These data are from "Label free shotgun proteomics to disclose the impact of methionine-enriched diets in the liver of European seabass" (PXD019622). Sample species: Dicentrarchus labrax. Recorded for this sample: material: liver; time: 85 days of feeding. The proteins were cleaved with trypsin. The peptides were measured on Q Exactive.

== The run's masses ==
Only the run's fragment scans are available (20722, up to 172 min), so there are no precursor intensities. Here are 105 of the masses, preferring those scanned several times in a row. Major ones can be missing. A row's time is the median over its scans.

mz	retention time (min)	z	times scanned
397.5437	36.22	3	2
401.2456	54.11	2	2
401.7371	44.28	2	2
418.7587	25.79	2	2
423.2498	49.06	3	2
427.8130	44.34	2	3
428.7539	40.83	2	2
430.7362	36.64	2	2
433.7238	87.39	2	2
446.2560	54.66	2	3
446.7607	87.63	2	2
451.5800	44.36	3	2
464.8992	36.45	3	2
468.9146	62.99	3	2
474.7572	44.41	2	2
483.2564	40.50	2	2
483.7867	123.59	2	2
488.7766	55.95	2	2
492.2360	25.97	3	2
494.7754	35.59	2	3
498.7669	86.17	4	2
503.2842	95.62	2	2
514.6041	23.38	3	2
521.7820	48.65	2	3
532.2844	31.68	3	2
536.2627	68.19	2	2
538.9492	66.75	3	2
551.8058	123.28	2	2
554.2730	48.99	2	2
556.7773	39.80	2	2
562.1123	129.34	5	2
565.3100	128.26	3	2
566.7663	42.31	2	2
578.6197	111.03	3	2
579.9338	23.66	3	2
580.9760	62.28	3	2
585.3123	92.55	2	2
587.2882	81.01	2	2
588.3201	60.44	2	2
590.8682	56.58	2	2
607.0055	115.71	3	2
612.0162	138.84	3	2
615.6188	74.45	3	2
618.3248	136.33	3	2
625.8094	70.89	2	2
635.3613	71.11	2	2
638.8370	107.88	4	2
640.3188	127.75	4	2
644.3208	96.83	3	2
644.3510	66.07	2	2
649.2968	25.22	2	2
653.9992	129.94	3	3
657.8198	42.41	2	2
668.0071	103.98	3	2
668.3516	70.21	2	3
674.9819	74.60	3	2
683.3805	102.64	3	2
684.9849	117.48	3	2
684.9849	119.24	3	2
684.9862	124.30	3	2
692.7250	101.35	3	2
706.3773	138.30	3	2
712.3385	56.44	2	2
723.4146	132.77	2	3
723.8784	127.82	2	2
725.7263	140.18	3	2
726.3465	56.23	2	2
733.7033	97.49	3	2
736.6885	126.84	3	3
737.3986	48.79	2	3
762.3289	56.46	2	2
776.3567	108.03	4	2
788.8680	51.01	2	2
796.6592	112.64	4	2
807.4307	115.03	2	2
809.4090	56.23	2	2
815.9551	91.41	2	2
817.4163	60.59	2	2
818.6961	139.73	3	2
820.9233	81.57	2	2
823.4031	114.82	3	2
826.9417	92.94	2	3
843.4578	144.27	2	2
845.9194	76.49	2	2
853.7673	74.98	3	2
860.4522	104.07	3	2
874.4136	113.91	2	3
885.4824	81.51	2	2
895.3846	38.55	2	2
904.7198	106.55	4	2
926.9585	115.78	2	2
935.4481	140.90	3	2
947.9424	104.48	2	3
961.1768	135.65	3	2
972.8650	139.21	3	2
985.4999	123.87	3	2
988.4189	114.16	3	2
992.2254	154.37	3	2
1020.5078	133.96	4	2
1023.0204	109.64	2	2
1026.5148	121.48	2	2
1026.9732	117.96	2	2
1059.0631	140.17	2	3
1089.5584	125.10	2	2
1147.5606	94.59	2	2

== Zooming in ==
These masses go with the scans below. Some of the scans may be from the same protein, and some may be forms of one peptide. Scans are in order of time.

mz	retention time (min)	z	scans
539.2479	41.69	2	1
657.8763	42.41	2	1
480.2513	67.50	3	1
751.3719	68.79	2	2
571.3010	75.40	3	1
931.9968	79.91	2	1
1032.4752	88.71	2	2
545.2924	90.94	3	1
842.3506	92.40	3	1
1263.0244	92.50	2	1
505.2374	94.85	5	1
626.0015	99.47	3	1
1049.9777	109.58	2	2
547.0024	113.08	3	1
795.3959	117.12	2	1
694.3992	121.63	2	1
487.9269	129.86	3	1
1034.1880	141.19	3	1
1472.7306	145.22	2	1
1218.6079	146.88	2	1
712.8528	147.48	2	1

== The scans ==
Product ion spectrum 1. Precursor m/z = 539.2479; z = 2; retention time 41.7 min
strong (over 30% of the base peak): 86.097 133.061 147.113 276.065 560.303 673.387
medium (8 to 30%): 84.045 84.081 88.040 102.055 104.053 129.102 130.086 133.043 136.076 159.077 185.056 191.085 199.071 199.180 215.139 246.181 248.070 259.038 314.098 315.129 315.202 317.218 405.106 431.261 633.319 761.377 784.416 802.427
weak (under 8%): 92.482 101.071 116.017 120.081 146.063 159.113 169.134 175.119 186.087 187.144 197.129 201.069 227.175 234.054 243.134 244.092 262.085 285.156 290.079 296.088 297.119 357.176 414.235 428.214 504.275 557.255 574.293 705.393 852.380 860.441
Interpretation: DC(cam)ELENAVK (firm)
Protein: Aldehyde dehydrogenase 9 family, member A1a, tandem duplicate 2 (LOC127350611, A0A8P4JYZ5)
Peak annotations:
- y1, 147.113
- y2, 246.181
- y3, 317.218
- y4, 431.261
- y5, 560.303
- y6, 673.387
- y7, 802.427
- b2, 276.065
- b3, 405.106
- y1-H2O, 129.102
- y1-NH3, 130.086
- y4-NH3, 414.235
- y7-H2O, 784.416
- a1, 88.040
- a2, 248.070
- internal NAV, 285.156
- internal ENA-H2O, 297.119
- internal ENA, 315.129
- internal LEN, 357.176
- internal LENA, 428.214
- Imm-E-H2O, 84.045
- Imm-K-NH3, 84.081
- Imm-L/I, 86.097
- Imm-E, 102.055
- Imm-C(cam), 133.043

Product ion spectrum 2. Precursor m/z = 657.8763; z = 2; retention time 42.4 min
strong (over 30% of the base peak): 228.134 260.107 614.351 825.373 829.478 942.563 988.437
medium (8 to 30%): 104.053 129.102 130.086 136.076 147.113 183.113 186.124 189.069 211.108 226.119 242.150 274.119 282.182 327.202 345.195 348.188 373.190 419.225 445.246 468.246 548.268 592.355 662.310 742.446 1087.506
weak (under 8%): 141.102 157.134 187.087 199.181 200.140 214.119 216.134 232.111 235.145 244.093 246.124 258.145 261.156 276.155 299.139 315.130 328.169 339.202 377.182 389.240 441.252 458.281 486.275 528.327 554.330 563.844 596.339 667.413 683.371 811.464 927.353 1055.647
Interpretation: MGALISKPQLEK (firm)
Protein: Aldehyde dehydrogenase 9 family, member A1a, tandem duplicate 2 (LOC127350611, A0A8P4JYZ5)
Peak annotations:
- y1, 147.113
- y2, 276.155
- y3, 389.240
- y5, 614.351
- y6, 742.446
- y7, 829.478
- y8, 942.563
- y9, 1055.647
- y9²⁺, 528.327
- y10²⁺, 563.844
- y11²⁺, 592.355
- b2, 189.069
- b3, 260.107
- b4, 373.190
- b5, 486.275
- y1-H2O, 129.102
- y1-NH3, 130.086
- y2-H2O, 258.145
- y5-H2O, 596.339
- y7-H2O, 811.464
- a3, 232.111
- a4, 345.195
- a5, 458.281
- internal SK, 216.134
- internal PQ, 226.119
- internal QL, 242.150
- internal PQL, 339.202
- internal PQLE, 468.246
- Imm-M, 104.053
Another precursor seems to contribute: INVYYNEASGGK, 2+, precursor 657.82. Ions: b2 228.134, y3 261.156, b3 327.202, y4 348.188, y5 419.225, y6 548.268, y7 662.310, y8 825.373, y9 988.437, y10 1087.506

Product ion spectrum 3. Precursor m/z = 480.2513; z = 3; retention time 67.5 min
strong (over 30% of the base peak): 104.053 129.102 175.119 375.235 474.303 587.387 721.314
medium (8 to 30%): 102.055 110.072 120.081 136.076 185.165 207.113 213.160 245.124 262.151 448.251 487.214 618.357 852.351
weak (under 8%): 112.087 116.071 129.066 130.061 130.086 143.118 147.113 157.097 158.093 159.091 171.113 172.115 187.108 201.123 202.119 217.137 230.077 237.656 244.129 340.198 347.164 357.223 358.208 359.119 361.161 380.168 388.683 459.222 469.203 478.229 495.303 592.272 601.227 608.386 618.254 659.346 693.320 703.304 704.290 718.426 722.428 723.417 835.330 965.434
Interpretation: SFKDNEMLVLSR (firm)
Protein: Small RNA binding exonuclease protection factor La (ssb, A0A8C4IQ95)
Peak annotations:
- y1, 175.119
- y2, 262.151
- y3, 375.235
- y4, 474.303
- y4²⁺, 237.656
- y5, 587.387
- y6, 718.426
- b4, 478.229
- b5, 592.272
- b6, 721.314
- b6²⁺, 361.161
- b7, 852.351
- b8, 965.434
- y1-NH3, 158.093
- y2-NH3, 245.124
- y3-H2O, 357.223
- y3-NH3, 358.208
- b6-H2O, 703.304
- b6-NH3, 704.290
- b7-NH3, 835.330
- a2, 207.113
- a6, 693.320
- internal LV-CO, 185.165
- internal LS, 201.123
- internal LV, 213.160
- internal DN, 230.077
- internal KD, 244.129
- internal DNE, 359.119
- internal KDNE, 487.214
- Imm-E, 102.055
- Imm-M, 104.053
- Imm-R-NH3, 112.087
- Imm-F, 120.081

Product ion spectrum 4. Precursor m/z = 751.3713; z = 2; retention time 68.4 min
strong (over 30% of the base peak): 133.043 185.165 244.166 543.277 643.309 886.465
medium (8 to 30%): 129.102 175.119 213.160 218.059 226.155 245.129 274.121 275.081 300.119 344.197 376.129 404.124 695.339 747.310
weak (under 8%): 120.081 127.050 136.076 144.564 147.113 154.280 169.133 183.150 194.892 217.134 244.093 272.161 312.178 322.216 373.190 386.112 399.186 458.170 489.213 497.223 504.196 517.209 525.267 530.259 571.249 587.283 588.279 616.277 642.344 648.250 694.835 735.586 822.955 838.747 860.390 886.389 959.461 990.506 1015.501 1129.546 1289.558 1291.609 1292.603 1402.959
Interpretation: VLC(cam)GGEPFVPSDPK (firm)
Protein: Aldehyde dehydrogenase 9 family, member A1a, tandem duplicate 2 (LOC127350611, A0A8P4JYZ5)
Peak annotations:
- y1, 147.113
- y2, 244.166
- y5, 543.277
- y6, 642.344
- y8, 886.465
- y9, 1015.501
- y11, 1129.546
- b2, 213.160
- b3, 373.190
- b6, 616.277
- b8, 860.390
- b9, 959.461
- y1-H2O, 129.102
- y2-H2O, 226.155
- y5-H2O, 525.267
- a2, 185.165
- a6, 588.279
- internal PF-CO, 217.134
- internal C(cam)G, 218.059
- internal GGE, 244.093
- internal PF, 245.129
- internal LC(cam), 274.121
- internal C(cam)GG, 275.081
- internal PSD, 300.119
- internal PFV, 344.197
- internal VPSD, 399.186
- internal C(cam)GGE, 404.124
- internal PFVPSD, 643.309
- Imm-F, 120.081
- Imm-C(cam), 133.043

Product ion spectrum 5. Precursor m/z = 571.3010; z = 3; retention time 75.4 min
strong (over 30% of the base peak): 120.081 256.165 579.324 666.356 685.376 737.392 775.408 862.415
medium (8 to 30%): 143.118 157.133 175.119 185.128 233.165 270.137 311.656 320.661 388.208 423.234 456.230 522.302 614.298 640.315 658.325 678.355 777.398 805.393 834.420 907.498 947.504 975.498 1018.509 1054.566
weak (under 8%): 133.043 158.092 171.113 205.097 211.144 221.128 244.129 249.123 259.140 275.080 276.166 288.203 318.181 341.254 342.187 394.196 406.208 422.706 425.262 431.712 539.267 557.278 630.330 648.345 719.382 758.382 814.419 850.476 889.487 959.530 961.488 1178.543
Interpretation: RANNTTFGLASGVFTR (firm)
Protein: Aldehyde dehydrogenase 9 family, member A1a, tandem duplicate 2 (LOC127350611, A0A8P4JYZ5)
Peak annotations:
- y1, 175.119
- y2, 276.166
- y3, 423.234
- y4, 522.302
- y5, 579.324
- y6, 666.356
- y7, 737.392
- y8, 850.476
- y9, 907.498
- y10, 1054.566
- b3, 342.187
- b4, 456.230
- b5, 557.278
- b6, 658.325
- b7, 805.393
- b8, 862.415
- b8²⁺, 431.712
- b9, 975.498
- y1-NH3, 158.092
- y2-NH3, 259.140
- y3-NH3, 406.208
- y6-H2O, 648.345
- y7-H2O, 719.382
- y9-H2O, 889.487
- b5-H2O, 539.267
- b5-H2O²⁺, 270.137
- b6-H2O, 640.315
- b6-H2O²⁺, 320.661
- b7-H2O²⁺, 394.196
- b8-H2O²⁺, 422.706
- a6, 630.330
- a7, 777.398
- a8, 834.420
- a9, 947.504
- internal GL-CO, 143.118
- internal LA-CO, 157.133
- internal GL, 171.113
- internal LA, 185.128
- internal FG, 205.097
- internal TF-CO, 221.128
- internal SGV, 244.129
- internal TF, 249.123
- Imm-F, 120.081
Another precursor seems to contribute: FIGGC(cam)C(cam)GFEPYHIR, 3+, precursor 571.59. Ions: y2 288.203, b3 318.181, y3 425.262, y5 685.376, y6 814.419, y7 961.488, y8 1018.509, y9 1178.543

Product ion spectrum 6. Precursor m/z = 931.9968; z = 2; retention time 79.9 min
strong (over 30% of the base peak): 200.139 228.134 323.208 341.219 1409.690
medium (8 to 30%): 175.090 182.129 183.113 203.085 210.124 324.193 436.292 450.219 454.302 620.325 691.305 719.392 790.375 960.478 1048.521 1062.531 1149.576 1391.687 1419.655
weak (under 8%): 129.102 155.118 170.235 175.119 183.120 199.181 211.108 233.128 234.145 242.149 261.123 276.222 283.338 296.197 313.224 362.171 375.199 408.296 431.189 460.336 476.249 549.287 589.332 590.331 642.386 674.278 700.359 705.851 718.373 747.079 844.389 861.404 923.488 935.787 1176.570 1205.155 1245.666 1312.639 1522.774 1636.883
Interpretation: AAVVLQRNM(ox)RM(ox)WVTR (speculative)
Protein: Myosin VAb (LOC127352359, A0A8C4HTC0), if the peptide is right
Peak annotations:
- y1, 175.119
- y10, 1409.690
- y11, 1522.774
- b3, 242.149
- b4, 341.219
- b5, 454.302
- y10-H2O, 1391.687
- b4-H2O, 323.208
- b5-H2O, 436.292
- a4, 313.224
- p-NH3²⁺, 923.488

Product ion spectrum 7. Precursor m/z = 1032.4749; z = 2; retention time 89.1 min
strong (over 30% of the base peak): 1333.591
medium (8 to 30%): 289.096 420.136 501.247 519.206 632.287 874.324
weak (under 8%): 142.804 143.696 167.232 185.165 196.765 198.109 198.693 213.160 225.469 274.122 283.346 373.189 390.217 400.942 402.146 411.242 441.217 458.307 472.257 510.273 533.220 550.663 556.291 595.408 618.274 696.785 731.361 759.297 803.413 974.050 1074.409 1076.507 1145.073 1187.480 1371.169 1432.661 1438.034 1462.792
Interpretation: VLC(cam)QMVPC(cam)GSEEVDEAIK (good)
Protein: Aldehyde dehydrogenase 9 family, member A1a, tandem duplicate 2 (LOC127350611, A0A8P4JYZ5)
Peak annotations:
- y7, 803.413
- y10, 1076.507
- y12, 1333.591
- y13, 1432.661
- b2, 213.160
- b3, 373.189
- b4, 501.247
- b5, 632.287
- b6, 731.361
- a2, 185.165
- internal LC(cam), 274.122
- internal C(cam)Q, 289.096
- internal PC(cam)GS, 402.146
- internal C(cam)QM, 420.136
- internal C(cam)QMV, 519.206
- internal LC(cam)QM, 533.220

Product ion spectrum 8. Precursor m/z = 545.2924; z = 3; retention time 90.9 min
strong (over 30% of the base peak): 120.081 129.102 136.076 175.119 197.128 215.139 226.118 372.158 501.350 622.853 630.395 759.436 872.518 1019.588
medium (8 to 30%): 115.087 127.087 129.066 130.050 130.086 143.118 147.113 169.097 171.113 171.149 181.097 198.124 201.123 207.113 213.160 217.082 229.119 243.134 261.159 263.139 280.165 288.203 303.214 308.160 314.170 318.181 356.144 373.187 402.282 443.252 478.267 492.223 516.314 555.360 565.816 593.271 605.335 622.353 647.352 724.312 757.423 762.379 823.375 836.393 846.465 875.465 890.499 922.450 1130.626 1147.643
Interpretation: EIM(ox)PQFLEEVVKR (firm)
Protein: Aldehyde dehydrogenase 9 family, member A1a, tandem duplicate 2 (LOC127350611, A0A8P4JYZ5)
Peak annotations:
- y1, 175.119
- y2, 303.214
- y3, 402.282
- y4, 501.350
- y5, 630.395
- y6, 759.436
- y7, 872.518
- y8, 1019.588
- y9, 1147.643
- y10²⁺, 622.853
- b2, 243.134
- y9-NH3, 1130.626
- y9-NH3²⁺, 565.816
- b3-H2O, 372.158
- a2, 215.139
- internal PQ-CO, 198.124
- internal EV-CO, 201.123
- internal PQ, 226.118
- internal EV, 229.119
- internal FL, 261.159
- internal PQF, 373.187
- Imm-F, 120.081

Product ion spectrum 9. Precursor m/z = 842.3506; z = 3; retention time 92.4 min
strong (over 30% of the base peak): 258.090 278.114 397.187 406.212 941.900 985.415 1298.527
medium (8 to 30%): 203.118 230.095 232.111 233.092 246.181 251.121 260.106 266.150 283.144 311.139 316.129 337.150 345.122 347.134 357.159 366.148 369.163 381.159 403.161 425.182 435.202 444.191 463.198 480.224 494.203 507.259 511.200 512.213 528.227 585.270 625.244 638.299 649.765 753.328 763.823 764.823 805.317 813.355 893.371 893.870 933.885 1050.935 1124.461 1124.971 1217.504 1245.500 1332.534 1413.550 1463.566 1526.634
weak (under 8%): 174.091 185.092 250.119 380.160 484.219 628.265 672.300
Interpretation: GGYFMSPC(cam)VLDNC(cam)RDDMTC(cam)VK (firm)
Protein: Aldehyde dehydrogenase 9 family, member A1a, tandem duplicate 2 (LOC127350611, A0A8P4JYZ5)
Peak annotations:
- y2, 246.181
- y3, 406.212
- y4, 507.259
- y5, 638.299
- y6, 753.328
- y10, 1298.527
- y10²⁺, 649.765
- y11, 1413.550
- y12, 1526.634
- y12²⁺, 763.823
- y13²⁺, 813.355
- y14²⁺, 893.371
- y15²⁺, 941.900
- y16²⁺, 985.415
- y17²⁺, 1050.935
- y18²⁺, 1124.461
- b3, 278.114
- b4, 425.182
- y5-NH3²⁺, 311.139
- b3-H2O, 260.106
- b6-H2O, 625.244
- a3, 250.119
- a4, 397.187
- internal SP, 185.092
- internal PC(cam)-CO, 230.095
- internal PC(cam), 258.090
- internal SPC(cam), 345.122
- internal PC(cam)V, 357.159
- internal FMS, 366.148
- internal SPC(cam)V, 444.191
- internal FMSP, 463.198
- internal PC(cam)VLD, 585.270
- y14²⁺ isotope, 893.870
- y18²⁺ isotope, 1124.971

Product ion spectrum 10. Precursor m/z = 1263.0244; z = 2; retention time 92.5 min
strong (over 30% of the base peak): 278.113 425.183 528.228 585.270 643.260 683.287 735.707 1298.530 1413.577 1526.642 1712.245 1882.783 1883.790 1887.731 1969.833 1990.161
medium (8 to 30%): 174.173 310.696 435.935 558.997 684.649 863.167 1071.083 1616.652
Same neutral mass as scan 9, at another charge and at about the same time. Recurring here: scan 9's b3, b4, y10, y11 and y12.
Interpretation: GGYFMSPC(cam)VLDNC(cam)RDDMTC(cam)VK (good)
Protein: Aldehyde dehydrogenase 9 family, member A1a, tandem duplicate 2 (LOC127350611, A0A8P4JYZ5)
Peak annotations:
- y10, 1298.530
- y11, 1413.577
- y12, 1526.642
- y15, 1882.783
- y16, 1969.833
- b3, 278.113
- b4, 425.183
- b6, 643.260
- b16, 1887.731
- internal PC(cam)VLD, 585.270
- y15 isotope, 1883.790

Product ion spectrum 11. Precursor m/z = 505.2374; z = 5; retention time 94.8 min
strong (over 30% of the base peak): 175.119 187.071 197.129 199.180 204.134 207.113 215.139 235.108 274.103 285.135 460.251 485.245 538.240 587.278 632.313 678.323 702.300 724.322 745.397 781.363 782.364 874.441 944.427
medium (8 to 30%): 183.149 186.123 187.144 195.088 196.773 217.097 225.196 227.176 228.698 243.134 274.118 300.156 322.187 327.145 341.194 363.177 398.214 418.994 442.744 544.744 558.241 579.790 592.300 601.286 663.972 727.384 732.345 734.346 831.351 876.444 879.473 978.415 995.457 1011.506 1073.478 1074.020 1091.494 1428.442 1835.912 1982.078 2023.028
Interpretation: FSGELEDVSREDFHELFSGHGK (good)
Protein: Small RNA binding exonuclease protection factor La (ssb, A0A8C4IQ95)
Peak annotations:
- y2, 204.134
- y3, 341.194
- y4, 398.214
- y5, 485.245
- y6, 632.313
- y7, 745.397
- y8, 874.441
- y9, 1011.506
- y10²⁺, 579.790
- b2, 235.108
- b19²⁺, 1091.494
- y2-H2O, 186.123
- y7-H2O, 727.384
- b2-H2O, 217.097
- b3-H2O, 274.118
- a2, 207.113
- internal SGE, 274.103
- internal GEL, 300.156

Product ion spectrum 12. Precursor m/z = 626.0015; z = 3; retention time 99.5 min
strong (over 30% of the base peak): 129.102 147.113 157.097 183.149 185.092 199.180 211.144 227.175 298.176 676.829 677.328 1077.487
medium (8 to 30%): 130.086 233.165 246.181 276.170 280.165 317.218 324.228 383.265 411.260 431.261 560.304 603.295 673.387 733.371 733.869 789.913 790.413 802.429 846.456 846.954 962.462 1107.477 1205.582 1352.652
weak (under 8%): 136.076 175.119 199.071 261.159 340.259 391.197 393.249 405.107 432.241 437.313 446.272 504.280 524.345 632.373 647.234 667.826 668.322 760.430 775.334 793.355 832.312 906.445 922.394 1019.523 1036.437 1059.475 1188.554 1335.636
Relative to scan 1, the neutral mass is about 798.50 Da heavier. Shared peaks include that scan's y1, y2, y3, y4, y5, y6 and y7.
Interpretation: SPLLIFKDC(cam)ELENAVK (firm)
Protein: Aldehyde dehydrogenase 9 family, member A1a, tandem duplicate 2 (LOC127350611, A0A8P4JYZ5)
Peak annotations:
- y1, 147.113
- y2, 246.181
- y3, 317.218
- y4, 431.261
- y5, 560.304
- y6, 673.387
- y7, 802.429
- y8, 962.462
- y9, 1077.487
- y10, 1205.582
- y10²⁺, 603.295
- y11, 1352.652
- y11²⁺, 676.829
- y12²⁺, 733.371
- y13²⁺, 789.913
- y14²⁺, 846.456
- b2, 185.092
- b3, 298.176
- b4, 411.260
- b5, 524.345
- y1-H2O, 129.102
- y1-NH3, 130.086
- y9-H2O, 1059.475
- y10-NH3, 1188.554
- y11-NH3, 1335.636
- y11-H2O²⁺, 667.826
- y11-NH3²⁺, 668.322
- b3-H2O, 280.165
- b4-H2O, 393.249
- a2, 157.097
- a4, 383.265
- internal PL-CO, 183.149
- internal LL-CO, 199.180
- internal PL, 211.144
- internal LL, 227.175
- internal IF-CO, 233.165
- internal IF, 261.159
- internal FK, 276.170
- internal PLL, 324.228
- internal LLI, 340.259
- internal FKD, 391.197
- internal DC(cam)E, 405.107
- internal PLLI, 437.313
- internal IFKD, 504.280
- y11²⁺ isotope, 677.328
- y12²⁺ isotope, 733.869
- y13²⁺ isotope, 790.413
- y14²⁺ isotope, 846.954

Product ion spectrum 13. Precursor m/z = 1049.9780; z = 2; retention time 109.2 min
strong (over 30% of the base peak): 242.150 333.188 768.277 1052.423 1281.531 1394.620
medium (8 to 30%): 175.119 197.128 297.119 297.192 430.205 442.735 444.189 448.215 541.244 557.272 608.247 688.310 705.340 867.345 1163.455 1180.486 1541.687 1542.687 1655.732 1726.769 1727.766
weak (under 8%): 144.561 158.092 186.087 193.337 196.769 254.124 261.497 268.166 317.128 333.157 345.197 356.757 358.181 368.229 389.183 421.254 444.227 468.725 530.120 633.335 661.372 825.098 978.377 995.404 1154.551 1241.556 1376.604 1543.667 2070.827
Interpretation: GALMANFLTQGQVC(cam)C(cam)N(deam)GTR (firm)
Protein: Aldehyde dehydrogenase 9 family, member A1a, tandem duplicate 2 (LOC127350611, A0A8P4JYZ5)
Peak annotations:
- y1, 175.119
- y3, 333.188
- y4, 448.215
- y5, 608.247
- y6, 768.277
- y7, 867.345
- y8, 995.404
- y9, 1052.423
- y10, 1180.486
- y11, 1281.531
- y12, 1394.620
- y13, 1541.687
- y14, 1655.732
- y15, 1726.769
- b3, 242.150
- b5, 444.227
- b7, 705.340
- y1-NH3, 158.092
- y4-H2O, 430.205
- y8-NH3, 978.377
- y10-NH3, 1163.455
- y12-H2O, 1376.604
- b6-NH3, 541.244
- b7-NH3, 688.310
- internal AN, 186.087
- internal MAN, 317.128
- internal ANF, 333.157
- y13 isotope, 1542.687
- y15 isotope, 1727.766

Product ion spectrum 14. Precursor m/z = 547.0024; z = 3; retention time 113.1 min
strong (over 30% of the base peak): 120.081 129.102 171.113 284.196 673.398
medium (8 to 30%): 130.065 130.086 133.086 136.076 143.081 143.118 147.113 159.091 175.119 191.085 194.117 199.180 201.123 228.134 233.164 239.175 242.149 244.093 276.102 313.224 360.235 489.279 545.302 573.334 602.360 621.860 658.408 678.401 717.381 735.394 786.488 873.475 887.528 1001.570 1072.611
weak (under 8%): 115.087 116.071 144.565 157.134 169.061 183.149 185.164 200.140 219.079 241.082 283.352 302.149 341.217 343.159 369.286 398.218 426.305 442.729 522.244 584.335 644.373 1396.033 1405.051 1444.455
Interpretation: LGLLGLANTLAIEGRK (firm)
Protein: Peroxisomal multifunctional enzyme type 2 (hsd17b4, A0A8C4I4R0)
Peak annotations:
- y1, 147.113
- y3, 360.235
- y4, 489.279
- y5, 602.360
- y6, 673.398
- y7, 786.488
- y8, 887.528
- y9, 1001.570
- y10, 1072.611
- y12²⁺, 621.860
- y13²⁺, 678.401
- b2, 171.113
- b3, 284.196
- y1-H2O, 129.102
- y1-NH3, 130.086
- a2, 143.118
- internal GLA, 242.149
- internal GLLG, 341.217

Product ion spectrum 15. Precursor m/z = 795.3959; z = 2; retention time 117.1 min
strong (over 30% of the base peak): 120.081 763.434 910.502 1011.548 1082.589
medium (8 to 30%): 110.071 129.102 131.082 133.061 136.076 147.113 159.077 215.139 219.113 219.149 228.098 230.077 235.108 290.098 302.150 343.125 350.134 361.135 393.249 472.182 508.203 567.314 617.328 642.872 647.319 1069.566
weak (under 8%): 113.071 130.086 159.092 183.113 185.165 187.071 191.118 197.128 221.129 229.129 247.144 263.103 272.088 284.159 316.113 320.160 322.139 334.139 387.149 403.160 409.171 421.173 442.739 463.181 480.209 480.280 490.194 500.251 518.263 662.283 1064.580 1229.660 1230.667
Interpretation: ASSDFATFPVSSFVK (firm)
Protein: Dynactin subunit 1 (LOC127379281, A0A8C4EDC8)
Peak annotations:
- y1, 147.113
- y3, 393.249
- y4, 480.280
- y5, 567.314
- y7, 763.434
- y8, 910.502
- y9, 1011.548
- y10, 1082.589
- y11, 1229.660
- b2, 159.077
- b4, 361.135
- b5, 508.203
- y1-H2O, 129.102
- y1-NH3, 130.086
- y10-H2O, 1064.580
- b3-H2O, 228.098
- b4-H2O, 343.125
- b5-H2O, 490.194
- b7-H2O, 662.283
- a2, 131.082
- a5, 480.209
- internal FA-CO, 191.118
- internal PV, 197.128
- internal FA, 219.113
- internal FV-CO, 219.149
- internal SF, 235.108
- internal FV, 247.144
- internal DF, 263.103
- internal SSD-H2O, 272.088
- internal PVS, 284.159
- internal SSD, 290.098
- internal FAT-H2O, 302.150
- internal FAT, 320.160
- internal SSF, 322.139
- internal DFA, 334.139
- internal SDF, 350.134
- internal SDFA, 421.173
- internal PVSSF, 518.263
- internal PVSSFV, 617.328
- Imm-F, 120.081
- y11 isotope, 1230.667

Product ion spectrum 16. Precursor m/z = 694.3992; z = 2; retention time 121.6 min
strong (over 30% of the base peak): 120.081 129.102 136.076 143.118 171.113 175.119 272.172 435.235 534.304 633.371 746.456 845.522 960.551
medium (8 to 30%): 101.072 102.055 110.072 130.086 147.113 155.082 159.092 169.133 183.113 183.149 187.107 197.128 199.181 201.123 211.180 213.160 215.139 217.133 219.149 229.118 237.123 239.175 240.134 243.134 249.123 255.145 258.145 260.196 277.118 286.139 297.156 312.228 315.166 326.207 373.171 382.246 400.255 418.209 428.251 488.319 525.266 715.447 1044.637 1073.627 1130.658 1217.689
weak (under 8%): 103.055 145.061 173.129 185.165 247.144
Interpretation: GLSGLDVLVVYPR (firm)
Protein: Threonine synthase-like 2 (thnsl2, A0A8P4KDX4)
Peak annotations:
- y1, 175.119
- y2, 272.172
- y3, 435.235
- y4, 534.304
- y5, 633.371
- y6, 746.456
- y7, 845.522
- y8, 960.551
- y9, 1073.627
- y10, 1130.658
- y11, 1217.689
- b2, 171.113
- b3, 258.145
- b4, 315.166
- b5, 428.251
- y2-NH3, 255.145
- y3-NH3, 418.209
- b3-H2O, 240.134
- b4-H2O, 297.156
- b6-H2O, 525.266
- a2, 143.118
- a5, 400.255
- internal SG, 145.061
- internal LS-CO, 173.129
- internal LS-H2O, 183.113
- internal VL-CO, 185.165
- internal LS, 201.123
- internal VL, 213.160
- internal LD, 229.118
- internal GLD, 286.139
- internal VLV, 312.228
- internal SGLD, 373.171
- Imm-Y, 136.076

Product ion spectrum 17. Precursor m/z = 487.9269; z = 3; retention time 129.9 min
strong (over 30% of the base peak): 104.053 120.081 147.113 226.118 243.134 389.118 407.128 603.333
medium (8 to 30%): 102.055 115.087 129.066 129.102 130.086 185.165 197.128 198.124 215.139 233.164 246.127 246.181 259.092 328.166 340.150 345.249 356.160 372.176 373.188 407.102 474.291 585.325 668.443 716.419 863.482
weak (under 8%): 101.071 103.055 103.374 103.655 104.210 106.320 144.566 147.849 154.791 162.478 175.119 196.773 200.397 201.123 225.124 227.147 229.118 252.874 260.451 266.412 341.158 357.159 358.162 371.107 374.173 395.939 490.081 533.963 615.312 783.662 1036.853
Interpretation: EIMPQFLEEVVK (firm)
Protein: Aldehyde dehydrogenase 9 family, member A1a, tandem duplicate 2 (LOC127350611, A0A8P4JYZ5)
Peak annotations:
- y1, 147.113
- y2, 246.181
- y3, 345.249
- y4, 474.291
- y5, 603.333
- y6, 716.419
- y7, 863.482
- b2, 243.134
- b3, 374.173
- y1-H2O, 129.102
- y1-NH3, 130.086
- y5-H2O, 585.325
- b2-H2O, 225.124
- b3-H2O, 356.160
- a1, 102.055
- a2, 215.139
- internal PQ-CO, 198.124
- internal EV-CO, 201.123
- internal PQ, 226.118
- internal EV, 229.118
- internal EE, 259.092
- internal EEV-H2O, 340.150
- internal MPQ, 357.159
- internal EEV, 358.162
- internal LEE, 372.176
- internal PQF, 373.188
- internal PQFLE, 615.312
- Imm-Q, 101.071
- Imm-M, 104.053
- Imm-F, 120.081

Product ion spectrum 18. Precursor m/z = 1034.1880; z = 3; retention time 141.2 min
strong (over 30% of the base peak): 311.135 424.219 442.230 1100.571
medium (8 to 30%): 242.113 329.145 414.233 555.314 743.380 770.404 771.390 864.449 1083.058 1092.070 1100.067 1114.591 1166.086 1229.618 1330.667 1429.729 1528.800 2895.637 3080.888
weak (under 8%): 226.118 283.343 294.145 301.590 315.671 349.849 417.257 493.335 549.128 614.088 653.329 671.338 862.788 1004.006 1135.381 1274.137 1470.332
Interpretation: (ac)-AQSILDTMPGASTGTVVVTDHLNFWGGKR (good)
Protein: Aldehyde dehydrogenase 9 family, member A1a, tandem duplicate 2 (LOC127350611, A0A8P4JYZ5)
Peak annotations:
- y4, 417.257
- y7, 864.449
- y9, 1114.591
- y10, 1229.618
- y11, 1330.667
- y12, 1429.729
- y13, 1528.800
- y21²⁺, 1100.067
- b2, 242.113
- b3, 329.145
- b4, 442.230
- b5, 555.314
- b7, 771.390
- b3-H2O, 311.135
- b4-H2O, 424.219
- a4, 414.233
- internal PGA, 226.118
- y21²⁺ isotope, 1100.571

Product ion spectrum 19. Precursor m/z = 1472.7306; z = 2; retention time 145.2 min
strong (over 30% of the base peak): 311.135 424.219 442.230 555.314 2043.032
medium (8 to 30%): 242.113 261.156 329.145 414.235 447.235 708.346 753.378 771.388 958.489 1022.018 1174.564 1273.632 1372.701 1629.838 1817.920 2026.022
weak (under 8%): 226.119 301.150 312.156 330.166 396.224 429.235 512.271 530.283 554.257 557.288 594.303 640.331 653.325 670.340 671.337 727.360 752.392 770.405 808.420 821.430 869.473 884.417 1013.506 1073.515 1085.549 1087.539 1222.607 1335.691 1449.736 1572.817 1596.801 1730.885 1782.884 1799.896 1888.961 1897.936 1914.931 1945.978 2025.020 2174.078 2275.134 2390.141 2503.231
Against scan 18, the neutral mass is about 156.10 Da lighter. Recurring here: that scan's b2, b3, b4, b5 and b7. Moved by the same mass: that scan's y4 to 261.156 (y3 here), y7 to 708.346 (y6 here), y9 to 958.489 (y8 here), y10 to 1073.515 (y9 here), y11 to 1174.564 (y10 here).
Interpretation: (ac)-AQSILDTMPGASTGTVVVTDHLNFWGGK (firm)
Protein: Aldehyde dehydrogenase 9 family, member A1a, tandem duplicate 2 (LOC127350611, A0A8P4JYZ5)
Peak annotations:
- y3, 261.156
- y4, 447.235
- y5, 594.303
- y6, 708.346
- y7, 821.430
- y8, 958.489
- y9, 1073.515
- y10, 1174.564
- y11, 1273.632
- y12, 1372.701
- y14, 1572.817
- y15, 1629.838
- y16, 1730.885
- y17, 1817.920
- y18, 1888.961
- y19, 1945.978
- y20, 2043.032
- y20²⁺, 1022.018
- y21, 2174.078
- y21²⁺, 1087.539
- y22, 2275.134
- y23, 2390.141
- y24, 2503.231
- b2, 242.113
- b3, 329.145
- b4, 442.230
- b5, 555.314
- b6, 670.340
- b7, 771.388
- y17-H2O, 1799.896
- y20-H2O, 2025.020
- y20-NH3²⁺, 1013.506
- b3-H2O, 311.135
- b4-H2O, 424.219
- b7-H2O, 753.378
- b8-H2O, 884.417
- a3, 301.150
- a4, 414.235
- internal PGA, 226.119
- internal LDT-H2O, 312.156
- internal LDT, 330.166
- internal SILD, 429.235
- y20-H2O isotope, 2026.022

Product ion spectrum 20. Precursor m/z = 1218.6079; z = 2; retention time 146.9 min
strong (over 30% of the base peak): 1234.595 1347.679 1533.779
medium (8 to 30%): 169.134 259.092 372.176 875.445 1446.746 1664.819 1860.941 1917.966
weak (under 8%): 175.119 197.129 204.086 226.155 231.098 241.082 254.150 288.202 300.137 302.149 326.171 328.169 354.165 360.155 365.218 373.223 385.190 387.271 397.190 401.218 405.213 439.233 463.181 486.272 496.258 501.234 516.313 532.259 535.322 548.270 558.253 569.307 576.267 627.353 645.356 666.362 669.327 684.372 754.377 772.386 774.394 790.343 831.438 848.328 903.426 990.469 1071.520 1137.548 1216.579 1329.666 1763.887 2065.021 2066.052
Interpretation: EEIFGPVMSVLPFDTEEEVIR (firm)
Protein: Aldehyde dehydrogenase 9 family, member A1a, tandem duplicate 2 (LOC127350611, A0A8P4JYZ5)
Peak annotations:
- y1, 175.119
- y2, 288.202
- y3, 387.271
- y4, 516.313
- y5, 645.356
- y6, 774.394
- y7, 875.445
- y9, 1137.548
- y10, 1234.595
- y11, 1347.679
- y13, 1533.779
- y14, 1664.819
- y15, 1763.887
- y16, 1860.941
- y17, 1917.966
- y18, 2065.021
- b2, 259.092
- b3, 372.176
- b5, 576.267
- b7, 772.386
- b8, 903.426
- b9, 990.469
- b13, 1446.746
- y10-H2O, 1216.579
- y11-H2O, 1329.666
- b2-H2O, 241.082
- b3-H2O, 354.165
- b4-H2O, 501.234
- b5-H2O, 558.253
- b7-H2O, 754.377
- b10-H2O, 1071.520
- a2, 231.098
- a5, 548.270
- internal PV-CO, 169.134
- internal PV, 197.129
- internal GPV, 254.150
- internal FGP, 302.149
- internal PVM, 328.169
- internal PFD, 360.155
- internal GPVM, 385.190
- internal FGPV, 401.218
- internal PVMSVL, 627.353

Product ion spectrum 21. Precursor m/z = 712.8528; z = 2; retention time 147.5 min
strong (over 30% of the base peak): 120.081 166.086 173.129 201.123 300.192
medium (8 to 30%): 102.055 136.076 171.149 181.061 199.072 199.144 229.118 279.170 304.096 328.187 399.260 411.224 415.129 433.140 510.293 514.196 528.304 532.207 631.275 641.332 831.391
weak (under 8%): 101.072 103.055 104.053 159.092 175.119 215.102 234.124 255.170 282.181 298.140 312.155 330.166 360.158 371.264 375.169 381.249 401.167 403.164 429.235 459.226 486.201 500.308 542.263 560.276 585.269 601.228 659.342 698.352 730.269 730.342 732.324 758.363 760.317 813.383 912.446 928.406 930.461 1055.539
Interpretation: TVVVEMGDVESLF (firm)
Protein: Aldehyde dehydrogenase 9 family, member A1a, tandem duplicate 2 (LOC127350611, A0A8P4JYZ5)
Peak annotations:
- y1, 166.086
- y2, 279.170
- b2, 201.123
- b3, 300.192
- b4, 399.260
- b5, 528.304
- b6, 659.342
- b8, 831.391
- b9, 930.461
- b3-H2O, 282.181
- b4-H2O, 381.249
- b5-H2O, 510.293
- b6-H2O, 641.332
- b7-H2O, 698.352
- b8-H2O, 813.383
- b9-H2O, 912.446
- a2, 173.129
- a4, 371.264
- a5, 500.308
- internal VV-CO, 171.149
- internal VV, 199.144
- internal DV, 215.102
- internal VE, 229.118
- internal MGD, 304.096
- internal ESL-H2O, 312.155
- internal VVE, 328.187
- internal ESL, 330.166
- internal VEM, 360.158
- internal GDVE, 401.167
- internal MGDV, 403.164
- internal VESL, 429.235
- internal EMGD, 433.140
- internal VVEM, 459.226
- Imm-E, 102.055
- Imm-M, 104.053
- Imm-F, 120.081

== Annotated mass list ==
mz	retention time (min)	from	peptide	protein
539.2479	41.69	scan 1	DC(cam)ELENAVK	Aldehyde dehydrogenase 9 family, member A1a, tandem duplicate 2 (A0A8P4JYZ5)
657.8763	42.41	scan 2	MGALISKPQLEK	Aldehyde dehydrogenase 9 family, member A1a, tandem duplicate 2 (A0A8P4JYZ5)
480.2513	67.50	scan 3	SFKDNEMLVLSR	ssb
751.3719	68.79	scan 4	VLC(cam)GGEPFVPSDPK	Aldehyde dehydrogenase 9 family, member A1a, tandem duplicate 2 (A0A8P4JYZ5)
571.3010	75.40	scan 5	RANNTTFGLASGVFTR	Aldehyde dehydrogenase 9 family, member A1a, tandem duplicate 2 (A0A8P4JYZ5)
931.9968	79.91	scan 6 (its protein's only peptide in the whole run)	AAVVLQRNM(ox)RM(ox)WVTR (only a guess)	Myosin VAb (A0A8C4HTC0), if the peptide is right (rests on one peptide)
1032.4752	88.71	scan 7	VLC(cam)QMVPC(cam)GSEEVDEAIK	Aldehyde dehydrogenase 9 family, member A1a, tandem duplicate 2 (A0A8P4JYZ5)
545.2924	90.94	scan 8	EIM(ox)PQFLEEVVKR	Aldehyde dehydrogenase 9 family, member A1a, tandem duplicate 2 (A0A8P4JYZ5)
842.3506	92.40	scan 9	GGYFMSPC(cam)VLDNC(cam)RDDMTC(cam)VK	Aldehyde dehydrogenase 9 family, member A1a, tandem duplicate 2 (A0A8P4JYZ5)
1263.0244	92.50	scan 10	GGYFMSPC(cam)VLDNC(cam)RDDMTC(cam)VK	Aldehyde dehydrogenase 9 family, member A1a, tandem duplicate 2 (A0A8P4JYZ5)
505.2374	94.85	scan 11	FSGELEDVSREDFHELFSGHGK	ssb
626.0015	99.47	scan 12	SPLLIFKDC(cam)ELENAVK	Aldehyde dehydrogenase 9 family, member A1a, tandem duplicate 2 (A0A8P4JYZ5)
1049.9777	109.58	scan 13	GALMANFLTQGQVC(cam)C(cam)N(deam)GTR	Aldehyde dehydrogenase 9 family, member A1a, tandem duplicate 2 (A0A8P4JYZ5)
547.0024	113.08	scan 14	LGLLGLANTLAIEGRK	hsd17b4
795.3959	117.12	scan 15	ASSDFATFPVSSFVK	Dynactin subunit 1 (A0A8C4EDC8)
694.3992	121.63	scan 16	GLSGLDVLVVYPR	thnsl2
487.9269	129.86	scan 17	EIMPQFLEEVVK	Aldehyde dehydrogenase 9 family, member A1a, tandem duplicate 2 (A0A8P4JYZ5)
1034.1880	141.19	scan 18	(ac)-AQSILDTMPGASTGTVVVTDHLNFWGGKR	Aldehyde dehydrogenase 9 family, member A1a, tandem duplicate 2 (A0A8P4JYZ5)
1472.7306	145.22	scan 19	(ac)-AQSILDTMPGASTGTVVVTDHLNFWGGK	Aldehyde dehydrogenase 9 family, member A1a, tandem duplicate 2 (A0A8P4JYZ5)
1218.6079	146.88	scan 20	EEIFGPVMSVLPFDTEEEVIR	Aldehyde dehydrogenase 9 family, member A1a, tandem duplicate 2 (A0A8P4JYZ5)
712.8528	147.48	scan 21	TVVVEMGDVESLF	Aldehyde dehydrogenase 9 family, member A1a, tandem duplicate 2 (A0A8P4JYZ5)

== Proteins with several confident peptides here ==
- Scans 1, 2, 4, 5, 7, 8, 9, 10, 12, 13, 17, 18, 19, 20 and 21: 14 peptides of Aldehyde dehydrogenase 9 family, member A1a, tandem duplicate 2 (LOC127350611, A0A8P4JYZ5). These scans cover residues 43-71, 91-108, 311-345, 351-363, 379-390, 405-418, 421-478 and 534-546 of its 546 residues.
- Scans 3 and 11: 2 peptides of Small RNA binding exonuclease protection factor La (ssb, A0A8C4IQ95). These scans cover residues 173-184 and 236-257 of its 398 residues.